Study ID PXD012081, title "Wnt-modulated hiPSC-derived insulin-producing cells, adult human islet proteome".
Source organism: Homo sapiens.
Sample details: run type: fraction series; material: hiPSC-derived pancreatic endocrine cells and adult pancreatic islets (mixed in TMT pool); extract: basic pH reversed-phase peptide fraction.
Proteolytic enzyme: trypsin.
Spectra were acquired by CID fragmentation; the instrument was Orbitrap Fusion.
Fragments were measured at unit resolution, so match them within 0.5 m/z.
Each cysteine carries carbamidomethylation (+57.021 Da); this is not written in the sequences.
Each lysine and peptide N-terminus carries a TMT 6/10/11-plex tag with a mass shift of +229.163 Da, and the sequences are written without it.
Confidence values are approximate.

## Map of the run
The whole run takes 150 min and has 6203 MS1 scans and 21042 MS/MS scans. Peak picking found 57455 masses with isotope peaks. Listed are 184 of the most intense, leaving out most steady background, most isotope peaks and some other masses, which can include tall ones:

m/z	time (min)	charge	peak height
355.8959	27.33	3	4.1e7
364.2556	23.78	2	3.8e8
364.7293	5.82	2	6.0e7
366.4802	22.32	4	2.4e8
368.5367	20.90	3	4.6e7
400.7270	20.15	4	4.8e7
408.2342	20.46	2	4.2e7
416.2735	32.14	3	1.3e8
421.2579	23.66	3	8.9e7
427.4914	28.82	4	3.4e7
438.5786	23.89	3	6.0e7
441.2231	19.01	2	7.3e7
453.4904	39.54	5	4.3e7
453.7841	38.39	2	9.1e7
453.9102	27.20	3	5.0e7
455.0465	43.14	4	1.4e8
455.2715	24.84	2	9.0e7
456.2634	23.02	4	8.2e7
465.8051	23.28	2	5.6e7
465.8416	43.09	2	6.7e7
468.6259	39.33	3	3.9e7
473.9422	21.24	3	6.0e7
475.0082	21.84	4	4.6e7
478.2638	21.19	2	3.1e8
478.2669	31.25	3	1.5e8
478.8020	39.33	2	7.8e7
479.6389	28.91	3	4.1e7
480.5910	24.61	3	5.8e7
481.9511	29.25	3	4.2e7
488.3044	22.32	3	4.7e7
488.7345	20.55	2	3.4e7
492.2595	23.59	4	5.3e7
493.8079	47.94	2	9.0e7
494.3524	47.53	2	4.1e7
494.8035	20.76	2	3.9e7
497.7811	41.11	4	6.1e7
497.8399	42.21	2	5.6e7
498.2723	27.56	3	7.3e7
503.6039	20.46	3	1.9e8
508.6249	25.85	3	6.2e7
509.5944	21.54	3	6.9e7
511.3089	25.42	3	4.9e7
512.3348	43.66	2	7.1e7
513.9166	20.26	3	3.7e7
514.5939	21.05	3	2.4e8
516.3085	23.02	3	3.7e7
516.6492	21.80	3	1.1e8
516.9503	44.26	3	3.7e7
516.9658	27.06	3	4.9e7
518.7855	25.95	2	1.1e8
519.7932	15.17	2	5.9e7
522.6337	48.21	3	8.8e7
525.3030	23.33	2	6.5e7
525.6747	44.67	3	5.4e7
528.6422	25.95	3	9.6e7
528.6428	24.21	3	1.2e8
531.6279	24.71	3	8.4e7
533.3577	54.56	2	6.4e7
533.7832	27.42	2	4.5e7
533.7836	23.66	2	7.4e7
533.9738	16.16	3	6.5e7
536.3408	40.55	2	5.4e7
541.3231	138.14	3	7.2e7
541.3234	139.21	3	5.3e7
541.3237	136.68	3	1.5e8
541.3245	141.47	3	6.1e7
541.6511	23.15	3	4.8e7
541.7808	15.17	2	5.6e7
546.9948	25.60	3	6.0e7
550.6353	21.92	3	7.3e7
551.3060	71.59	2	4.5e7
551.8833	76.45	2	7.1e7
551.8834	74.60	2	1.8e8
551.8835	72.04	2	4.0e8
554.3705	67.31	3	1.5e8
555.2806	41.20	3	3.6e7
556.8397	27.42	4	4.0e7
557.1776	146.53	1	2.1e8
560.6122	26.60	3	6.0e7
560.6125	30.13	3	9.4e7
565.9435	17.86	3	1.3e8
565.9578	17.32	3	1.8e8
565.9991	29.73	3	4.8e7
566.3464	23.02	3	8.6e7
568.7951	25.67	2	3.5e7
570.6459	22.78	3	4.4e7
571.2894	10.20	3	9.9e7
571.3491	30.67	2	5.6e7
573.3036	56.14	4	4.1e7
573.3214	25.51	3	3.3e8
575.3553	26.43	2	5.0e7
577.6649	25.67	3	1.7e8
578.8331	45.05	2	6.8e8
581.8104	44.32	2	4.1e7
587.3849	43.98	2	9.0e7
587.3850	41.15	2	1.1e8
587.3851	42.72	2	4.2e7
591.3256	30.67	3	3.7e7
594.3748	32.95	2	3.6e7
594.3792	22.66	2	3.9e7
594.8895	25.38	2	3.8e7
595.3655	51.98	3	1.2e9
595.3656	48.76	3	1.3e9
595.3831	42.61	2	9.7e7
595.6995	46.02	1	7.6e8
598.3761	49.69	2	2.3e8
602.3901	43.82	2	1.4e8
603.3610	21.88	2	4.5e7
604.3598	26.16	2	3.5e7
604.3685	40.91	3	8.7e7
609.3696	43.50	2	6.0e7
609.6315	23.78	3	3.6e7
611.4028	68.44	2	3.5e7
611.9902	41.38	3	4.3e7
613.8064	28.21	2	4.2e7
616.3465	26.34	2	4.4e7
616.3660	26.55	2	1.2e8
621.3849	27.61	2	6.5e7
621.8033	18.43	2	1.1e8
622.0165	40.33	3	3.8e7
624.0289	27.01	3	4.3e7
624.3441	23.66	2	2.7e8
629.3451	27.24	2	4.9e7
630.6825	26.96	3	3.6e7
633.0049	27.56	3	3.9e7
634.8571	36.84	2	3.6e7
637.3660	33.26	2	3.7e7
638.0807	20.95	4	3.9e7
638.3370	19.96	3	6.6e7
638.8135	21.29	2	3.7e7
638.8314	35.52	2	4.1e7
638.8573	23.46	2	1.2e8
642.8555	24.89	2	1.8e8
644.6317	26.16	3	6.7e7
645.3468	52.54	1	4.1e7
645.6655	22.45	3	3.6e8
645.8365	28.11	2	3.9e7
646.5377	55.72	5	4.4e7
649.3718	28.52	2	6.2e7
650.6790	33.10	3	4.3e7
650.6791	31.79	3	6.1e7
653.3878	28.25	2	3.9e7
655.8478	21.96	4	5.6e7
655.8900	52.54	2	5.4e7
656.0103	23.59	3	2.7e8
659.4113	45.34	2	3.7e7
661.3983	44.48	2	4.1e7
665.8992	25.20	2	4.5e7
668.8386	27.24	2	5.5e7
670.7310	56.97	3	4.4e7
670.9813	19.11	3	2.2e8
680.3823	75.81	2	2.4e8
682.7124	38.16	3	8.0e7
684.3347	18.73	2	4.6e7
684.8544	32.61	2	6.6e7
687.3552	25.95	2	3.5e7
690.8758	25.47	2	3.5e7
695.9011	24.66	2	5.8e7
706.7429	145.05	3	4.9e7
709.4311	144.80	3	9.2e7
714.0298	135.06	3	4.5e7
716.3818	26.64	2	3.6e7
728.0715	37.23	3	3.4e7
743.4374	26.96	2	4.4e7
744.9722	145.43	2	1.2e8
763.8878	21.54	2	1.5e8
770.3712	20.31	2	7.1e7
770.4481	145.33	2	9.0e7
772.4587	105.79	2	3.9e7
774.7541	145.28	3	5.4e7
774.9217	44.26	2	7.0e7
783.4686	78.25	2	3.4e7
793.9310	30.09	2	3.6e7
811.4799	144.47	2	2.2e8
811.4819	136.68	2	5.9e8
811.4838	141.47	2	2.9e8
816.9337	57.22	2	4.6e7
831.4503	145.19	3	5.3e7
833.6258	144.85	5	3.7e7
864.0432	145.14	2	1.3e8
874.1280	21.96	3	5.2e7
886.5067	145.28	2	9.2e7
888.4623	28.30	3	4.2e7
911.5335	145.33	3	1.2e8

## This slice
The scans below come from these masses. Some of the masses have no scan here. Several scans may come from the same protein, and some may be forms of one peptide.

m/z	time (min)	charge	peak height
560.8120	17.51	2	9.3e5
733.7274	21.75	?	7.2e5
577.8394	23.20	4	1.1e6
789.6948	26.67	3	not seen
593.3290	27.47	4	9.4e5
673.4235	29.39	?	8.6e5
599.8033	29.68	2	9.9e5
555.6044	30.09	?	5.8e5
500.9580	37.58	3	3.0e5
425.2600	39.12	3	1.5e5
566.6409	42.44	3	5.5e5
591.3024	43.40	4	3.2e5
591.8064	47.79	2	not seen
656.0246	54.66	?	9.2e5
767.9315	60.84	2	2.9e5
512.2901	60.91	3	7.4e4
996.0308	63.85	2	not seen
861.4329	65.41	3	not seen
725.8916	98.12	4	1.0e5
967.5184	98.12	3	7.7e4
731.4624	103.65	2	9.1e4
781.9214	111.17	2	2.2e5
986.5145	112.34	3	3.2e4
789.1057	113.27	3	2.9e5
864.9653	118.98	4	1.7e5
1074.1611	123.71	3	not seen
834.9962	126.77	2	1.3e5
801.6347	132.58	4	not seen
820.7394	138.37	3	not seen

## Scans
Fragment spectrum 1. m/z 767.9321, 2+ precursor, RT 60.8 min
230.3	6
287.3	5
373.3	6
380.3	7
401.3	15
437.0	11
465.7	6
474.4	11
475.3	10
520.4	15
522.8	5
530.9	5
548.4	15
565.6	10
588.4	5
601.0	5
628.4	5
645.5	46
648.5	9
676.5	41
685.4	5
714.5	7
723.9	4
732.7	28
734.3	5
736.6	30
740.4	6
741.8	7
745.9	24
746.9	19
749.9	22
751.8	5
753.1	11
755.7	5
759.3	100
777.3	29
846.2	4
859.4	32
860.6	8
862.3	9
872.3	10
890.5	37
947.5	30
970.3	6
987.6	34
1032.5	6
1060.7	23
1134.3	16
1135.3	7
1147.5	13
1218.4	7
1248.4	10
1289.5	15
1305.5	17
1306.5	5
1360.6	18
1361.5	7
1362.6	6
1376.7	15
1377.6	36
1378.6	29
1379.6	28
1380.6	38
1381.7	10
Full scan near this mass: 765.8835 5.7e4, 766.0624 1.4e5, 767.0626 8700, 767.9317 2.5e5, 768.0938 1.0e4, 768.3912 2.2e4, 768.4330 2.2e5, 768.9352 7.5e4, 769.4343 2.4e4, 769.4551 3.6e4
Rank 1: GNFQTIGLSAAAR [confident]
From: Alkaline phosphatase, placental type (ALPP, P05187) (or a close relative)
Fragment assignments:
287.3: b1
373.3: a2
401.3: b2
520.4: a3
548.4: b3
588.4: y6
628.4: y7-NH3
645.5: y7
648.5: a4
676.5: b4
740.4: y8-H2O
759.3: parent-H2O++
777.3: b5
859.4: y9
860.6: y9 isotope
890.5: b6
947.5: b7
987.6: y10
1060.7: b8
1147.5: b9
1248.4: y12
1289.5: b11
1360.6: b12
1361.5: b12 isotope

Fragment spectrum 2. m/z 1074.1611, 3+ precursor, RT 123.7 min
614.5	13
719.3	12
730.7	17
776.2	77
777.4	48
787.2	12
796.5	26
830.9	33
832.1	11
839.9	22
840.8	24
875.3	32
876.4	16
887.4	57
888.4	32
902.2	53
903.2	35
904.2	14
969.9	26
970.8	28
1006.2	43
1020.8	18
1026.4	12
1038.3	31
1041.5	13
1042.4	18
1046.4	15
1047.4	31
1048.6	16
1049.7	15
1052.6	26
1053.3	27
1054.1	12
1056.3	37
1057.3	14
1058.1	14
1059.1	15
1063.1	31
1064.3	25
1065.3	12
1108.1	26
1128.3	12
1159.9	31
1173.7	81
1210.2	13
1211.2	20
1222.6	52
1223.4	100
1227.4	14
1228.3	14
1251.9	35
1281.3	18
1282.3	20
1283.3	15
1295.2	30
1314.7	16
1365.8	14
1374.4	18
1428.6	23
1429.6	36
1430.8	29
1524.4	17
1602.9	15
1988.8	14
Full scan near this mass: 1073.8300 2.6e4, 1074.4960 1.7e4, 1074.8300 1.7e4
Rank 1: FSHDADPEVSYNSIFAM(ox)GMVGSGTNNAR isolated at M+1 [possible]; else FSHDADPEVSYN(deam)SIFAM(ox)GMVGSGTNNAR [unlikely]
From: 26S proteasome non-ATPase regulatory subunit 2 (PSMD2, Q13200), if the peptide is right
Fragment assignments, taking the likeliest candidate:
614.5: b9++
719.3: y7
776.2: y8
777.4: y8 isotope
787.2: b5
796.5: b12++
839.9: b13++
875.3: y9
876.4: y9 isotope
887.4: b14-H2O++
902.2: b6
903.2: b6 isotope
969.9: b15++
1006.2: y10
1046.4: y20++ or y11-NH3
1063.1: y11
1064.3: y11 isotope
1128.3: b8
1159.9: y22++
1210.2: y12
1222.6: b20++
1227.4: b9
1281.3: y13
1428.6: y14

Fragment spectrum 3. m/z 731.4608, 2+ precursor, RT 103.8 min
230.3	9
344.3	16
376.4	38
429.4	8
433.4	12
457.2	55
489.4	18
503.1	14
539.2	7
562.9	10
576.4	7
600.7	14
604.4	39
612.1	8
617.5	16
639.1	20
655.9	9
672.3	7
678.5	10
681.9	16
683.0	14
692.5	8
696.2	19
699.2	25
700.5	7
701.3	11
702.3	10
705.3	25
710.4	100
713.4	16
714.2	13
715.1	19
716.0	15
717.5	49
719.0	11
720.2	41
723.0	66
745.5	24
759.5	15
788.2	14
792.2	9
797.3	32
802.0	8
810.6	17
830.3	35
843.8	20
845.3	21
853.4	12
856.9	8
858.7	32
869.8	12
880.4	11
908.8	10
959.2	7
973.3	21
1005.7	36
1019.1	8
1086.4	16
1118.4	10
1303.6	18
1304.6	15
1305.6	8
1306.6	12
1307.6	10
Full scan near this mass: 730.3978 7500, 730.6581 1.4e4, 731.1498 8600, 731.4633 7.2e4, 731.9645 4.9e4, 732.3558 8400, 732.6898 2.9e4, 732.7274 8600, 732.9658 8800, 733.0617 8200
Rank 1: NLFIQQIK [confident]
From: Cyclic AMP-dependent transcription factor ATF-3 (ATF3, P18847)
Fragment assignments:
344.3: b1
376.4: y1
429.4: a2
457.2: b2
489.4: y2
576.4: a3
604.4: b3
617.5: y3
717.5: b4
745.5: y4
858.7: y5
1005.7: y6

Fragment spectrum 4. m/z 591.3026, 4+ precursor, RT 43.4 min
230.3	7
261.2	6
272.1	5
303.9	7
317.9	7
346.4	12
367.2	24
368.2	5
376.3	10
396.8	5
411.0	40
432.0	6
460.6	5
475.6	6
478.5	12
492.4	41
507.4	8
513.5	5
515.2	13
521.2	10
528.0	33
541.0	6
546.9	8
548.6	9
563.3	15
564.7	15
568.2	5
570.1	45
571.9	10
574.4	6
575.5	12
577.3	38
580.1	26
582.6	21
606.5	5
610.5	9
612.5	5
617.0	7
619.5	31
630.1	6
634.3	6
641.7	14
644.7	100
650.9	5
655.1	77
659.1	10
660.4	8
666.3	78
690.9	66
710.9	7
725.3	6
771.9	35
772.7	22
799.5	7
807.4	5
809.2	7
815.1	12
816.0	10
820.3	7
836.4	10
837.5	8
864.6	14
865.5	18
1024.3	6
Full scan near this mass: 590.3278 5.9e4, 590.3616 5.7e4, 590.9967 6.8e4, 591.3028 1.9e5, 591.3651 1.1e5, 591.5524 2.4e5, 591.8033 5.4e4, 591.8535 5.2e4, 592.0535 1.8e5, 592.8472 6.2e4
Rank 1: HPGLGEYAACQSHAFMK [confident]
From: Transmembrane protein 141 (TMEM141, Q96I45)
Fragment assignments:
261.2: b3++
317.9: b4++
346.4: b5++
367.2: b1
368.2: b1 isotope
376.3: y1
411.0: b6++
492.4: b7++
507.4: y2
515.2: y11+++
521.2: b3
528.0: b8++
563.3: b9++
577.3: y13+++
610.5: y8-H2O++
619.5: y8++
655.1: y9++
666.3: y16+++
725.3: y4
771.9: y11++
820.3: b6
836.4: y12++

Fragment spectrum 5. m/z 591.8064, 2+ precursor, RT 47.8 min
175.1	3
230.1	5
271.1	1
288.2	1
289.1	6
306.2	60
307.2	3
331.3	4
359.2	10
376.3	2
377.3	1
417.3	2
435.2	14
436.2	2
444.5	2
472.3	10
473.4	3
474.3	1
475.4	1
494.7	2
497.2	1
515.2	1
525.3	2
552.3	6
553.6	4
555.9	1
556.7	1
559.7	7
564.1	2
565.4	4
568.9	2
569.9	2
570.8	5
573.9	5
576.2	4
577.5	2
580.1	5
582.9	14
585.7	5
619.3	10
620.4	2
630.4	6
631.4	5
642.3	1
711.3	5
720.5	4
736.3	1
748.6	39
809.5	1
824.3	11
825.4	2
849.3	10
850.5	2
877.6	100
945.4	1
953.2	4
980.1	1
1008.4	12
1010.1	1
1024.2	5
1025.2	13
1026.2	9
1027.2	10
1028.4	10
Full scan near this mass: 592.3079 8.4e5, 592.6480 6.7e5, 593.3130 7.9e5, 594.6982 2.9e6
Rank 1: ELFEEMR [confident]
From: Galactosylgalactosylxylosylprotein 3-beta-glucuronosyltransferase 1 (B3GAT1, Q9P2W7) (or a close relative)
Fragment assignments:
175.1: y1
289.1: y2-NH3
306.2: y2
331.3: a1
359.2: b1
435.2: y3
436.2: y3 isotope
472.3: b2
473.4: b2 isotope
564.1: y4
582.9: parent-H2O++
619.3: b3
620.4: b3 isotope
711.3: y5
720.5: a4
748.6: b4
824.3: y6
825.4: y6 isotope
877.6: b5
1008.4: b6

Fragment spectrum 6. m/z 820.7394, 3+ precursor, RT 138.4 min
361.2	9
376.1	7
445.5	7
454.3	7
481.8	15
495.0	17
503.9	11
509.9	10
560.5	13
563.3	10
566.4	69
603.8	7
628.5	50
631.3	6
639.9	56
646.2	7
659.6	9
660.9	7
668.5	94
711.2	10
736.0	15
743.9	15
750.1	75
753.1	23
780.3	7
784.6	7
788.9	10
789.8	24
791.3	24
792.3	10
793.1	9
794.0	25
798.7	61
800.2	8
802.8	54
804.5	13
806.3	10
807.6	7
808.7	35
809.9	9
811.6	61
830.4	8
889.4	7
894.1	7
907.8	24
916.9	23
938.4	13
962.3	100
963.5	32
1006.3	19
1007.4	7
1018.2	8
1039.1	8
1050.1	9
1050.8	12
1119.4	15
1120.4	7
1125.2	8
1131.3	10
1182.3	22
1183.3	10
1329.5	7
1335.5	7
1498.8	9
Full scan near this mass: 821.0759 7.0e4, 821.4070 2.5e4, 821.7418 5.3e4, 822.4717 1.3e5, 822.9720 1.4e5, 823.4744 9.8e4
Rank 1: TSCTGGPQLFGYPDPTYLTR [probable]
From: Probable E3 ubiquitin-protein ligase DTX3 (DTX3, Q8N9I9)
Fragment assignments:
445.5: b7++
481.8: y8++
563.3: y9++
639.9: b10++
668.5: b11++
736.0: b5
750.1: y6
798.7: b13++
962.3: y8
963.5: y8 isotope
1018.2: b8
1125.2: y9
1131.3: b9
1182.3: y10
1183.3: y10 isotope
1329.5: y11
1335.5: b11

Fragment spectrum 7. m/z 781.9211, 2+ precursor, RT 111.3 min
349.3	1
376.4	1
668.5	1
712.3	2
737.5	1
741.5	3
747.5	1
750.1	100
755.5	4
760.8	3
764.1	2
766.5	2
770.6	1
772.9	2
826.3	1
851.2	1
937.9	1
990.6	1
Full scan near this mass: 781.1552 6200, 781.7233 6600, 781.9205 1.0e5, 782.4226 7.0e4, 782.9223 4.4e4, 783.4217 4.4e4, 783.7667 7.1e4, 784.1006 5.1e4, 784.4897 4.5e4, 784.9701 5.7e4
Rank 1: FM(ox)NVNPFPVPR [possible]
From: Evolutionarily conserved signaling intermediate in Toll pathway, mitochondrial (ECSIT, Q9BQ95), if the peptide is right
Fragment assignments:
772.9: parent-H2O++

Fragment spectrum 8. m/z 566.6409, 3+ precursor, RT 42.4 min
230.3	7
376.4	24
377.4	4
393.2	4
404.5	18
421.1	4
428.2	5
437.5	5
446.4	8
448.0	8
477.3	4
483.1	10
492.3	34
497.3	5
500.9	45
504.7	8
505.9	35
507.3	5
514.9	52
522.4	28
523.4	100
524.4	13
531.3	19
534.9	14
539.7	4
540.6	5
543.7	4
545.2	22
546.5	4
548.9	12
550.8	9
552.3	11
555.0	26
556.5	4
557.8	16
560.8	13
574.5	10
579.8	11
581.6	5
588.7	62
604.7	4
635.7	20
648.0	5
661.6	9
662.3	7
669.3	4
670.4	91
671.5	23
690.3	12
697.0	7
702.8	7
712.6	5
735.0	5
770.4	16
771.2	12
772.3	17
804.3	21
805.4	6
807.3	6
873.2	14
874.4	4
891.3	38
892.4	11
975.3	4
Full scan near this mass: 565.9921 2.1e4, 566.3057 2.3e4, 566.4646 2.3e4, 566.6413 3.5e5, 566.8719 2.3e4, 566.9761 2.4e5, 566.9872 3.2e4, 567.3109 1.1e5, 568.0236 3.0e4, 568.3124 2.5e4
Rank 1: YEPANSHFFK [confident]
From: WD repeat and FYVE domain-containing protein 3 (WDFY3, Q8IZQ1)
Fragment assignments:
376.4: y1
377.4: y1 isotope
404.5: y4++
446.4: b6++
448.0: y5++
504.7: y6++
505.9: b7-H2O++
514.9: b7++
522.4: b2
523.4: y2
524.4: y2 isotope
531.3: y7-H2O++
540.6: y7++
560.8: parent-H2O+++
588.7: b8++ or y8++
670.4: y3
671.5: y3 isotope
690.3: b4
804.3: b5
805.4: b5 isotope
891.3: b6
892.4: b6 isotope

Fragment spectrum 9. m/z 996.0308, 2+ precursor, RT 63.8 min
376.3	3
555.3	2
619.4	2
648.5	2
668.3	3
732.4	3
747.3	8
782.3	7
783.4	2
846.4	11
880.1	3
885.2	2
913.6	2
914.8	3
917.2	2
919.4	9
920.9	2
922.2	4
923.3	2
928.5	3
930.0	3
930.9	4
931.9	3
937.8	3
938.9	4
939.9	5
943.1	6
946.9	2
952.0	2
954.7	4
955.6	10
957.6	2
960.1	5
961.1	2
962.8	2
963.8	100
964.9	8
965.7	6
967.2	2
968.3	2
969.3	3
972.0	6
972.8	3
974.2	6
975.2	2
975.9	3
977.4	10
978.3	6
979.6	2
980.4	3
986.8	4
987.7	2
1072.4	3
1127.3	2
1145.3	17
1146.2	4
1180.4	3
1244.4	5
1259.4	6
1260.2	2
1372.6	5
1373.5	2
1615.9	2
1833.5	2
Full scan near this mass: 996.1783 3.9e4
Rank 1: EM(ox)ILNPEGDVNSAK [confident]
From: RNA-binding protein 12 (RBM12, Q9NTZ6)
Fragment assignments:
376.3: y1
648.5: y4
732.4: b4
747.3: y5
846.4: b5
919.4: y7
1072.4: b7
1145.3: y9
1146.2: y9 isotope
1244.4: b9
1259.4: y10
1260.2: y10 isotope
1372.6: y11
1373.5: y11 isotope

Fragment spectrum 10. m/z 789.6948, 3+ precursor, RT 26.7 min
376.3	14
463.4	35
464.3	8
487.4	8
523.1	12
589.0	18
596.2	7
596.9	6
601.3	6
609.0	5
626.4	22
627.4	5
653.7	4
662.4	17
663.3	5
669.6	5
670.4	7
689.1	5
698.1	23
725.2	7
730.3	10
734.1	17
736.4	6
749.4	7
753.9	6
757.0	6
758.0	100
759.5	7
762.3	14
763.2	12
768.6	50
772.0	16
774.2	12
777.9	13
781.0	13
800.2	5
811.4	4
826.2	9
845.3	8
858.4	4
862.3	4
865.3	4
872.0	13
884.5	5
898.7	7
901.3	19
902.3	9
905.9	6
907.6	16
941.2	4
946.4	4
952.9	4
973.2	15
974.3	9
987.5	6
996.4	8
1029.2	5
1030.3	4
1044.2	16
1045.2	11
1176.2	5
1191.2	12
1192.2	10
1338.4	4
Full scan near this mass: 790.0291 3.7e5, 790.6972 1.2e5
Rank 1: SGLNEDQAM(ox)M(ox)QDCYSK [confident]
From: Serine/threonine-protein kinase SMG1 (SMG1, Q96Q15)
Fragment assignments:
376.3: y1
463.4: y2
464.3: y2 isotope
523.1: b8++
596.2: b9++
601.3: b4
626.4: y3
627.4: y3 isotope
662.4: y8++
698.1: y9++
730.3: b5
734.1: b11++
762.3: y10++
845.3: b6
862.3: b13-H2O++
901.3: y5
902.3: y5 isotope
952.9: b14++
973.2: b7
974.3: b7 isotope
996.4: b15++
1029.2: y6
1030.3: y6 isotope
1044.2: b8
1045.2: b8 isotope
1176.2: y7
1191.2: b9
1192.2: b9 isotope
1338.4: b10

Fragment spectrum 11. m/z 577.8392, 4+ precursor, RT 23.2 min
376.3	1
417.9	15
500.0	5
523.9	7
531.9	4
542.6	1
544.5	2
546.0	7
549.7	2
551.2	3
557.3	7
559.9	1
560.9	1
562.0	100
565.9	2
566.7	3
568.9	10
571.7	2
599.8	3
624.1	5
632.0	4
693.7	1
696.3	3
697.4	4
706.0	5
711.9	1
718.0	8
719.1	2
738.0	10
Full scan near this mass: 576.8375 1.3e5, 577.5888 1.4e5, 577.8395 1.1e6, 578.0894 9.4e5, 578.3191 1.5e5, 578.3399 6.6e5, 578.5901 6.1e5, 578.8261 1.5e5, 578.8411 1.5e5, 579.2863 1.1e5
Rank 1: KM(ox)VNDAEPDTKK [probable]
From: ATP-dependent RNA helicase DDX18 (DDX18, Q9NVP1)
Fragment assignments:
523.9: y5++
531.9: b5++
568.9: y11-H2O+++
624.1: y7++
632.0: b7++
738.0: b9++

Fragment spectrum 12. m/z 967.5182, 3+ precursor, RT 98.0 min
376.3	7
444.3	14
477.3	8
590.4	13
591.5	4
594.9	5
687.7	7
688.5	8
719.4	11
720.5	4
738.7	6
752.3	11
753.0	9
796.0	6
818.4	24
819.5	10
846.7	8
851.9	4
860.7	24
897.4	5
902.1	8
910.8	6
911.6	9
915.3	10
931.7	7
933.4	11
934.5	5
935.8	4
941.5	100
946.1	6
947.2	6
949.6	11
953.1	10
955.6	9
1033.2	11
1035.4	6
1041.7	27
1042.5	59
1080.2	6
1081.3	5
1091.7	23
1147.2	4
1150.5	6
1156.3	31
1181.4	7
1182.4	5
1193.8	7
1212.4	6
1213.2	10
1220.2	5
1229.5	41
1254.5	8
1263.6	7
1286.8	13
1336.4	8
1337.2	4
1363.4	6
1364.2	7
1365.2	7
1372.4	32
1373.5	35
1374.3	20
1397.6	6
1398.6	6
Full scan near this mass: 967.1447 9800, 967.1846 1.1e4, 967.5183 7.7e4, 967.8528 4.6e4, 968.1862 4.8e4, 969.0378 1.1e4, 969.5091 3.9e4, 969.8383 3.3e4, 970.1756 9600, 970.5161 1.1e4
Rank 1: VDASTQKGEESETFDVELTK [confident]
From: Multiple PDZ domain protein (MPDZ, O75970)
Fragment assignments:
376.3: y1
444.3: b2
477.3: y2
590.4: y3
594.9: b7++
719.4: y4
720.5: y4 isotope
752.3: b10++
818.4: y5
819.5: y5 isotope
860.7: b12++
933.4: y6
934.5: y6 isotope
1033.2: b15-H2O++
1035.4: y14++
1042.5: b15++
1091.7: b16++
1156.3: b17++
1193.8: y17++
1229.5: y18++
1286.8: y19++
1397.6: y10

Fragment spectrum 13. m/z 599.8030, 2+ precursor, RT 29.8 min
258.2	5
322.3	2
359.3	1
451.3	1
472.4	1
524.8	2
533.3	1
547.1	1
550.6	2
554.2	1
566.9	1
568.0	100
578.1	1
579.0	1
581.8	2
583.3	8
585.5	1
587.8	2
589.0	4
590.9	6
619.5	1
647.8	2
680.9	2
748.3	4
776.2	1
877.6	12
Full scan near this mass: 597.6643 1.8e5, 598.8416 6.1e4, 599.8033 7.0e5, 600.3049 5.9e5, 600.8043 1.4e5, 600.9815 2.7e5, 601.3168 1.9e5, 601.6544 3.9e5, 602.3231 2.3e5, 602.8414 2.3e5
Rank 1: ELFEEM(ox)R [probable]
From: Galactosylgalactosylxylosylprotein 3-beta-glucuronosyltransferase 1 (B3GAT1, Q9P2W7) (or a close relative)
Fragment assignments:
322.3: y2
590.9: parent-H2O++
877.6: b5

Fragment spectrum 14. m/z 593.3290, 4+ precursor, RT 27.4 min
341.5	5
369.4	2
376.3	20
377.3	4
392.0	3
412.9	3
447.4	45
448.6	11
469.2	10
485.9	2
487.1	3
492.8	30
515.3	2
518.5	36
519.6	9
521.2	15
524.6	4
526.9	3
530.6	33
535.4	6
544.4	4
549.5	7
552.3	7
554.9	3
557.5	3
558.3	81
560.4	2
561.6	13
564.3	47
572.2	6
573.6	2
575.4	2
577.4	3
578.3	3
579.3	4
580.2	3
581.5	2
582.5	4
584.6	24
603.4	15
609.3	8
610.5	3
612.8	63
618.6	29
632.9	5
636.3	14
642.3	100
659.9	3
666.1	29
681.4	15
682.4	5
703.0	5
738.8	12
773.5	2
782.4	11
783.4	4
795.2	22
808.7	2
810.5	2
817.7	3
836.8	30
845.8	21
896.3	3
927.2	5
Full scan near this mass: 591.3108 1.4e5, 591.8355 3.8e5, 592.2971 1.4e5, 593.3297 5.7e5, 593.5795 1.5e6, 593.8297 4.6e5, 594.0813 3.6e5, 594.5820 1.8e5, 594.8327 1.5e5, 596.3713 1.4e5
Rank 1: AVVTHSSGNHGQALTYAAK [confident]
From: Serine racemase (SRR, Q9GZT4)
Fragment assignments:
376.3: y1
377.3: y1 isotope
447.4: y2
448.6: y2 isotope
469.2: b12+++
492.8: b13+++
518.5: y3
519.6: y3 isotope
530.6: b14+++
564.3: b15+++
582.5: b4-H2O
618.6: b16+++
642.3: b17+++
666.1: b18+++
681.4: y4
682.4: y4 isotope
703.0: b12++
738.8: b13++
782.4: y5
783.4: y5 isotope
795.2: b14++
817.7: y14++
845.8: b15++

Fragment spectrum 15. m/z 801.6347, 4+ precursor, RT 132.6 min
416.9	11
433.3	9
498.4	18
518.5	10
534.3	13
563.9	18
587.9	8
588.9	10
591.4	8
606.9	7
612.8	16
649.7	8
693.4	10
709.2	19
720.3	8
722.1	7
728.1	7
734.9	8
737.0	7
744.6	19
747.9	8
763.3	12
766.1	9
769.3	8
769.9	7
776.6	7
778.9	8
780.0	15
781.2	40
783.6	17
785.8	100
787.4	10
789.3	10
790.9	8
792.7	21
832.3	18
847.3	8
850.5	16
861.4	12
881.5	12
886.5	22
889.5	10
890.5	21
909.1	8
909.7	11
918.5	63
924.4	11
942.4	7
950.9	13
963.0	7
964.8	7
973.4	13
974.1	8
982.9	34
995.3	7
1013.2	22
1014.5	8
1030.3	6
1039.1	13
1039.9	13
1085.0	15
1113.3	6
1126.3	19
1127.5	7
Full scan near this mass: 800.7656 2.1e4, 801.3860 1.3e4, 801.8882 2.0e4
Rank 1: GFETVSYLLEGGSM(ox)AHEDFCGHTGK [confident]
From: Pirin (PIR, O00625)
Fragment assignments:
433.3: y2
534.3: y3
612.8: y15+++
693.4: y17+++
763.3: b5
785.8: b13++
832.3: b6-H2O
850.5: b6
861.4: y13++
918.5: y15++
963.0: b16++
982.9: y16++
1085.0: b18++

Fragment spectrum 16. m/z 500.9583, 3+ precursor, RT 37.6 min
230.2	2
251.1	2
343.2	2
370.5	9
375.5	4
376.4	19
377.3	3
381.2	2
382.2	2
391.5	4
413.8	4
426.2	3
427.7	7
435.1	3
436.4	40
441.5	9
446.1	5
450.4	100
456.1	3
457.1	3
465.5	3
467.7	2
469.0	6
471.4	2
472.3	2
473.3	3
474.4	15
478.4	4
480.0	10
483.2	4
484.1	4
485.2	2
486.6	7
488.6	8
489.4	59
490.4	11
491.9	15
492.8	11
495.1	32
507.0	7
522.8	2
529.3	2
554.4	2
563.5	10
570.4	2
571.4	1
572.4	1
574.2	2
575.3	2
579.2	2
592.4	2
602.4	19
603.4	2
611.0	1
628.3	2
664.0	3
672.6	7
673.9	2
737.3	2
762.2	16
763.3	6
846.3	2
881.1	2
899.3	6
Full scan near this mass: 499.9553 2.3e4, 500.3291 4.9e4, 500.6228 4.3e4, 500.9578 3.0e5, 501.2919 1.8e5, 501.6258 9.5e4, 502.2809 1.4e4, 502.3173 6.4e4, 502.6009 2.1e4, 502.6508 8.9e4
Rank 1: LCSGDHILK [probable]
From: Multiple PDZ domain protein (MPDZ, O75970)
Fragment assignments:
343.2: b1
370.5: y4++
376.4: y1
377.3: y1 isotope
427.7: y5++
441.5: b6-H2O++
450.4: b6++
471.4: y2-H2O
489.4: y2
490.4: y2 isotope
495.1: parent-H2O+++
563.5: b8++
602.4: y3
603.4: y3 isotope
762.2: b5
763.3: b5 isotope

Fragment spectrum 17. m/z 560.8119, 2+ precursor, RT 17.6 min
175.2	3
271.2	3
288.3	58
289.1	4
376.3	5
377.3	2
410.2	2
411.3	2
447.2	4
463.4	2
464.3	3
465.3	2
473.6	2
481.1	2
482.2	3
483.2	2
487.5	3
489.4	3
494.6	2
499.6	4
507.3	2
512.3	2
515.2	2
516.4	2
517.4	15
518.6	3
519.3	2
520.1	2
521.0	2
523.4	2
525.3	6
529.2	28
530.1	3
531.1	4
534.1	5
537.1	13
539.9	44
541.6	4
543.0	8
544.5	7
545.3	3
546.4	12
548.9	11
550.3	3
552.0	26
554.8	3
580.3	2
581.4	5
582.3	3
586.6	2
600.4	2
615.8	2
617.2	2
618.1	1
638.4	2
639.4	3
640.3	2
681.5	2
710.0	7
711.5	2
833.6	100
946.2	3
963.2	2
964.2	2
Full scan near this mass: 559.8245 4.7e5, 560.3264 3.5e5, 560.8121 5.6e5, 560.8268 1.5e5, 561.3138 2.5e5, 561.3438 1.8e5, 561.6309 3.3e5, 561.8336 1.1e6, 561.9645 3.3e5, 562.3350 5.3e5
Rank 1: GSIGSSDIR [likely]
From: Microsomal triglyceride transfer protein large subunit (MTTP, P55157), if the peptide is right
Fragment assignments:
175.2: y1
271.2: y2-NH3
288.3: y2
487.5: b3
544.5: b4
552.0: parent-H2O++
833.6: b7

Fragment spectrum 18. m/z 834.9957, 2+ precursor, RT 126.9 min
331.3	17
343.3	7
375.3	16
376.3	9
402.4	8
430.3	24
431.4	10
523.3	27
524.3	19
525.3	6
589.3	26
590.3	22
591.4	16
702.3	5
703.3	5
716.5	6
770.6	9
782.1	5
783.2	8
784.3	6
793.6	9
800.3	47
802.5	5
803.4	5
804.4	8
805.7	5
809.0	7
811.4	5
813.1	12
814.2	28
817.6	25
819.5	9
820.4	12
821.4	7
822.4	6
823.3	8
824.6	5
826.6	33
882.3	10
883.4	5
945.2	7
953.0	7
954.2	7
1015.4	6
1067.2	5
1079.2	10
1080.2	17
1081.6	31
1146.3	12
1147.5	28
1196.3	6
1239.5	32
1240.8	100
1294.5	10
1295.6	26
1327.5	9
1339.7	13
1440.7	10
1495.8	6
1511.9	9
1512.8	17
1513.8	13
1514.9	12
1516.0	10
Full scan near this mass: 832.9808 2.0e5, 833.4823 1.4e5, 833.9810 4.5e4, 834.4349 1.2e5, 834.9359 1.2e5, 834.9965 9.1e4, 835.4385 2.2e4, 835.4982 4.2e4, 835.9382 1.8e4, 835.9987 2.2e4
Rank 1: TVPQQVALLDSLR [probable]
From: WD repeat and FYVE domain-containing protein 3 (WDFY3, Q8IZQ1)
Fragment assignments:
331.3: b1
375.3: y3
402.4: a2
430.3: b2
716.5: y6
882.3: b6
883.4: b6 isotope
1239.5: y11
1294.5: b10

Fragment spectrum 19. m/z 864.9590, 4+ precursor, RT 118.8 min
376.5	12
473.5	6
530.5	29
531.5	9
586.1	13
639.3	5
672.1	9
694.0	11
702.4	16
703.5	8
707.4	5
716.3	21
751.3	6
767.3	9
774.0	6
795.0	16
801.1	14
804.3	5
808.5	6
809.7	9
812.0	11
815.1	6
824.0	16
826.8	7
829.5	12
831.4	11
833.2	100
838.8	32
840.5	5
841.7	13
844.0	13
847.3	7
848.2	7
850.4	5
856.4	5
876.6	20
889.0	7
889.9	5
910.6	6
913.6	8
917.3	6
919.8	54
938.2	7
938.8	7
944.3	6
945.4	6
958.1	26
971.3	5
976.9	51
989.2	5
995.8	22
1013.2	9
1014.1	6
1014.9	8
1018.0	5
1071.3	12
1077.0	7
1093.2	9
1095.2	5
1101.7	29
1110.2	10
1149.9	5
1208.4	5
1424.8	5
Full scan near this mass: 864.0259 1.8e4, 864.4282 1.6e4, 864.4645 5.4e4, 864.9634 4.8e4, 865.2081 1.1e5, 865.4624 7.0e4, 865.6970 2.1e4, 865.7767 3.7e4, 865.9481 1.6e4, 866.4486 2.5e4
Rank 1: EDLLTAINAFLDCSVVLPPSEVQGEELLR [possible]
From: Anion exchange protein 2 (SLC4A2, P04920), if the peptide is right
Fragment assignments:
716.3: y6
801.1: b5
824.0: y15-H2O++
833.2: y15++
876.6: y16++
995.8: b16++

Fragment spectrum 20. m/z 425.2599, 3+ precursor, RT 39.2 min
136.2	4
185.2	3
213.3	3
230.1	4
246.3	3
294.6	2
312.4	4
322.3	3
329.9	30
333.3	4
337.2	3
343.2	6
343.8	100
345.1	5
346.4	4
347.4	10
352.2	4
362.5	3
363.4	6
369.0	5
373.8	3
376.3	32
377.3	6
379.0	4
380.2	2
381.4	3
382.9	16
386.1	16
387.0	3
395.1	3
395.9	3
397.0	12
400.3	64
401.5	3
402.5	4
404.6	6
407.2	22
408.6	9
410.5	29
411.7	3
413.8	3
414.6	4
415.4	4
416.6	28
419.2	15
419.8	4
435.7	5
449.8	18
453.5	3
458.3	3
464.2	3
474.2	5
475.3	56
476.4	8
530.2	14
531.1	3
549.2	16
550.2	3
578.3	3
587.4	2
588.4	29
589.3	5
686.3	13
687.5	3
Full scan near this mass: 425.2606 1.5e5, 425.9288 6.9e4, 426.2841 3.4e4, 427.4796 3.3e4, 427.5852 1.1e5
Rank 1: unassigned

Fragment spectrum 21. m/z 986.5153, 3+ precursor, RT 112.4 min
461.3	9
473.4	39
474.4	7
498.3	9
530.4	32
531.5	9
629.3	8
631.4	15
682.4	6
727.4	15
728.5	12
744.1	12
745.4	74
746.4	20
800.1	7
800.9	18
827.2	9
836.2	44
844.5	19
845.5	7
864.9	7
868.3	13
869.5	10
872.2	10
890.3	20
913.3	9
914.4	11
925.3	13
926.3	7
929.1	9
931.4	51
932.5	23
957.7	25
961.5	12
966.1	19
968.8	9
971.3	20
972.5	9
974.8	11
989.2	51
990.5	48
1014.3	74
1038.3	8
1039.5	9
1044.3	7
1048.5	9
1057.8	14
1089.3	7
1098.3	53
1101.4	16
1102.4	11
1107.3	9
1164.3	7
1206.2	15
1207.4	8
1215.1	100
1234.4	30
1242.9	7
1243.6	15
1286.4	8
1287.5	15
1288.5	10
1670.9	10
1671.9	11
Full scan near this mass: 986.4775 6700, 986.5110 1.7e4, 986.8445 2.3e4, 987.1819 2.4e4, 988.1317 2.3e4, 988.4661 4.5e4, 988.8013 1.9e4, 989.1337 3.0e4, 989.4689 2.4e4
Rank 1: CAPASSSVPAEAELAGEGISVNTGPK [confident]
From: Phosducin-like protein (PDCL, Q13371)
Fragment assignments:
461.3: b2
473.4: y2
474.4: y2 isotope
530.4: y3
531.5: y3 isotope
629.3: b4
631.4: y4
727.4: y5-H2O or y13-H2O++
744.1: b13++
745.4: y5
746.4: y5 isotope
800.1: b14++
836.2: b15++ or y15++
844.5: y6
845.5: y6 isotope
864.9: b16++
872.2: b7-H2O
890.3: b7
914.4: y7-NH3
929.1: b17++
931.4: y7
932.5: y7 isotope
957.7: b18++
961.5: a8
971.3: b8-H2O
989.2: b8
1014.3: b19++
1044.3: y8
1048.5: b20-H2O++
1057.8: b20++
1098.3: b21-H2O++
1101.4: y9
1102.4: y9 isotope
1107.3: b21++
1164.3: b22++
1242.9: b24++
1286.4: b11
1287.5: y11
1288.5: y11 isotope
1670.9: b15

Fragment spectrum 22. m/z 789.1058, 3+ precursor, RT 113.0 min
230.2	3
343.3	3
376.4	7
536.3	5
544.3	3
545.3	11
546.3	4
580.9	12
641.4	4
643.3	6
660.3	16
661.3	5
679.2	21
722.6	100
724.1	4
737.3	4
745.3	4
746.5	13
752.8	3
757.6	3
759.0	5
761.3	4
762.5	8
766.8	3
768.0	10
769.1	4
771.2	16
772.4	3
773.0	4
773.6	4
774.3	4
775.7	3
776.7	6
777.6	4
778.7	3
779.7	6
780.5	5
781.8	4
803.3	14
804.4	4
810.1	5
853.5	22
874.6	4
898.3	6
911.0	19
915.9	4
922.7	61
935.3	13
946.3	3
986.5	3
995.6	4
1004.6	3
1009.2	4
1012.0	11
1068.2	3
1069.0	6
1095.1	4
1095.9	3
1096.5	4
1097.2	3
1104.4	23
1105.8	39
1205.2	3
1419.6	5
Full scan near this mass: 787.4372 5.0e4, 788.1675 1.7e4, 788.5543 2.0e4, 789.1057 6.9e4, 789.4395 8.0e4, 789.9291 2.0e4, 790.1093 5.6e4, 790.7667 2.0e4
Rank 1: LSDDFDSPVKGPLCK [confident]
From: Remodeling and spacing factor 1 (RSF1, Q96T23)
Fragment assignments:
343.3: b1
376.4: y1
536.3: y2
545.3: b3
546.3: b3 isotope
580.9: y6++
660.3: b4
661.3: b4 isotope
679.2: y8++
722.6: y9++
746.5: y4
771.2: y10-H2O++
803.3: y5
804.4: y5 isotope
853.5: y11++
911.0: y12++
922.7: b6
995.6: b14++
1012.0: y14++

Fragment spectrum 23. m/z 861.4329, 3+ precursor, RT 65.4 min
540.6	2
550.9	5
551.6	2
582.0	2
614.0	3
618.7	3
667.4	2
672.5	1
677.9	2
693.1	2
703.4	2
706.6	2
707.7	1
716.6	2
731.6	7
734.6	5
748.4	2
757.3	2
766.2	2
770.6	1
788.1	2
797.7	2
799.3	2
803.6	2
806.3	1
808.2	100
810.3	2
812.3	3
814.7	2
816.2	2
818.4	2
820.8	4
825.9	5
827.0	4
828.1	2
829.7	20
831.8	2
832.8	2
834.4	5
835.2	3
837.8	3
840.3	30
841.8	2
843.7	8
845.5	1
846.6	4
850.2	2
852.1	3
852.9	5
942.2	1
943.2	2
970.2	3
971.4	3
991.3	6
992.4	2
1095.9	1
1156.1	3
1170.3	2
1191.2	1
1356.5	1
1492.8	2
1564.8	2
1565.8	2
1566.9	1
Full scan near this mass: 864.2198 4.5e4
Rank 1: AIEEGVNHM(ox)WTVSAFQQHPR [probable]
From: Glucosamine-6-phosphate deaminase 1 (GNPDA1, P46926) (or a close relative)
Fragment assignments:
614.0: b9++
748.4: b11-H2O++
757.3: b11++
820.8: y13++
1156.1: b18++

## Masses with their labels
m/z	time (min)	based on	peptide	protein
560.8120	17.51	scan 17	GSIGSSDIR (uncertain)	MTTP, if the peptide is right
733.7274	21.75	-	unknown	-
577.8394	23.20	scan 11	KM(ox)VNDAEPDTKK	DDX18
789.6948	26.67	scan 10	SGLNEDQAM(ox)M(ox)QDCYSK	SMG1
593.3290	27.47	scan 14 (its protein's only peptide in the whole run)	AVVTHSSGNHGQALTYAAK	SRR (rests on one peptide)
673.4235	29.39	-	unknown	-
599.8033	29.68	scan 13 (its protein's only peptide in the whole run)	ELFEEM(ox)R	B3GAT1 (or a close relative) (rests on one peptide)
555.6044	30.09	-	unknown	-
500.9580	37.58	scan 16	LCSGDHILK	MPDZ
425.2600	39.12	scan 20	unknown	-
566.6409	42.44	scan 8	YEPANSHFFK	WDFY3
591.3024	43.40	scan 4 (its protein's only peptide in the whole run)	HPGLGEYAACQSHAFMK	TMEM141 (rests on one peptide)
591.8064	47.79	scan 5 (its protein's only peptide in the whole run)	ELFEEMR	B3GAT1 (or a close relative) (rests on one peptide)
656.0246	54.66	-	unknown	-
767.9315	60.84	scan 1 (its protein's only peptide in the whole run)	GNFQTIGLSAAAR	ALPP (or a close relative) (rests on one peptide)
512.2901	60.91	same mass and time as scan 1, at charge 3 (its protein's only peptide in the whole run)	GNFQTIGLSAAAR	ALPP (or a close relative) (rests on one peptide)
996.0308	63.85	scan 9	EM(ox)ILNPEGDVNSAK	RBM12
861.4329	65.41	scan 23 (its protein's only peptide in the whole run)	AIEEGVNHM(ox)WTVSAFQQHPR	GNPDA1 (or a close relative) (rests on one peptide)
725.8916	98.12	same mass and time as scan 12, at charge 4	VDASTQKGEESETFDVELTK	MPDZ
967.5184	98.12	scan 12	VDASTQKGEESETFDVELTK	MPDZ
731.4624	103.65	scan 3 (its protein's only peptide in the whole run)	NLFIQQIK	ATF3 (rests on one peptide)
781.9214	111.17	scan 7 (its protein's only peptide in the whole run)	FM(ox)NVNPFPVPR (uncertain)	ECSIT, if the peptide is right (rests on one peptide)
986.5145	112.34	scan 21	CAPASSSVPAEAELAGEGISVNTGPK	PDCL
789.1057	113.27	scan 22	LSDDFDSPVKGPLCK	RSF1
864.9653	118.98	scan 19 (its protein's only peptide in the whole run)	EDLLTAINAFLDCSVVLPPSEVQGEELLR (only a guess)	SLC4A2, if the peptide is right (rests on one peptide)
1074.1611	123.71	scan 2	FSHDADPEVSYNSIFAM(ox)GMVGSGTNNAR isolated at M+1 (uncertain)	PSMD2, if the peptide is right
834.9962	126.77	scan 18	TVPQQVALLDSLR	WDFY3
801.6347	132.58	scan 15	GFETVSYLLEGGSM(ox)AHEDFCGHTGK	PIR
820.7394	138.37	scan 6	TSCTGGPQLFGYPDPTYLTR	DTX3

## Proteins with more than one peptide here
- Scans 8 and 18: 2 peptides of WD repeat and FYVE domain-containing protein 3 (WDFY3, Q8IZQ1). These scans cover residues 698-707 and 2109-2121 of its 3526 residues.
- Scans 12 and 16: 2 peptides of Multiple PDZ domain protein (MPDZ, O75970). These scans cover residues 296-304 and 363-382 of its 2070 residues.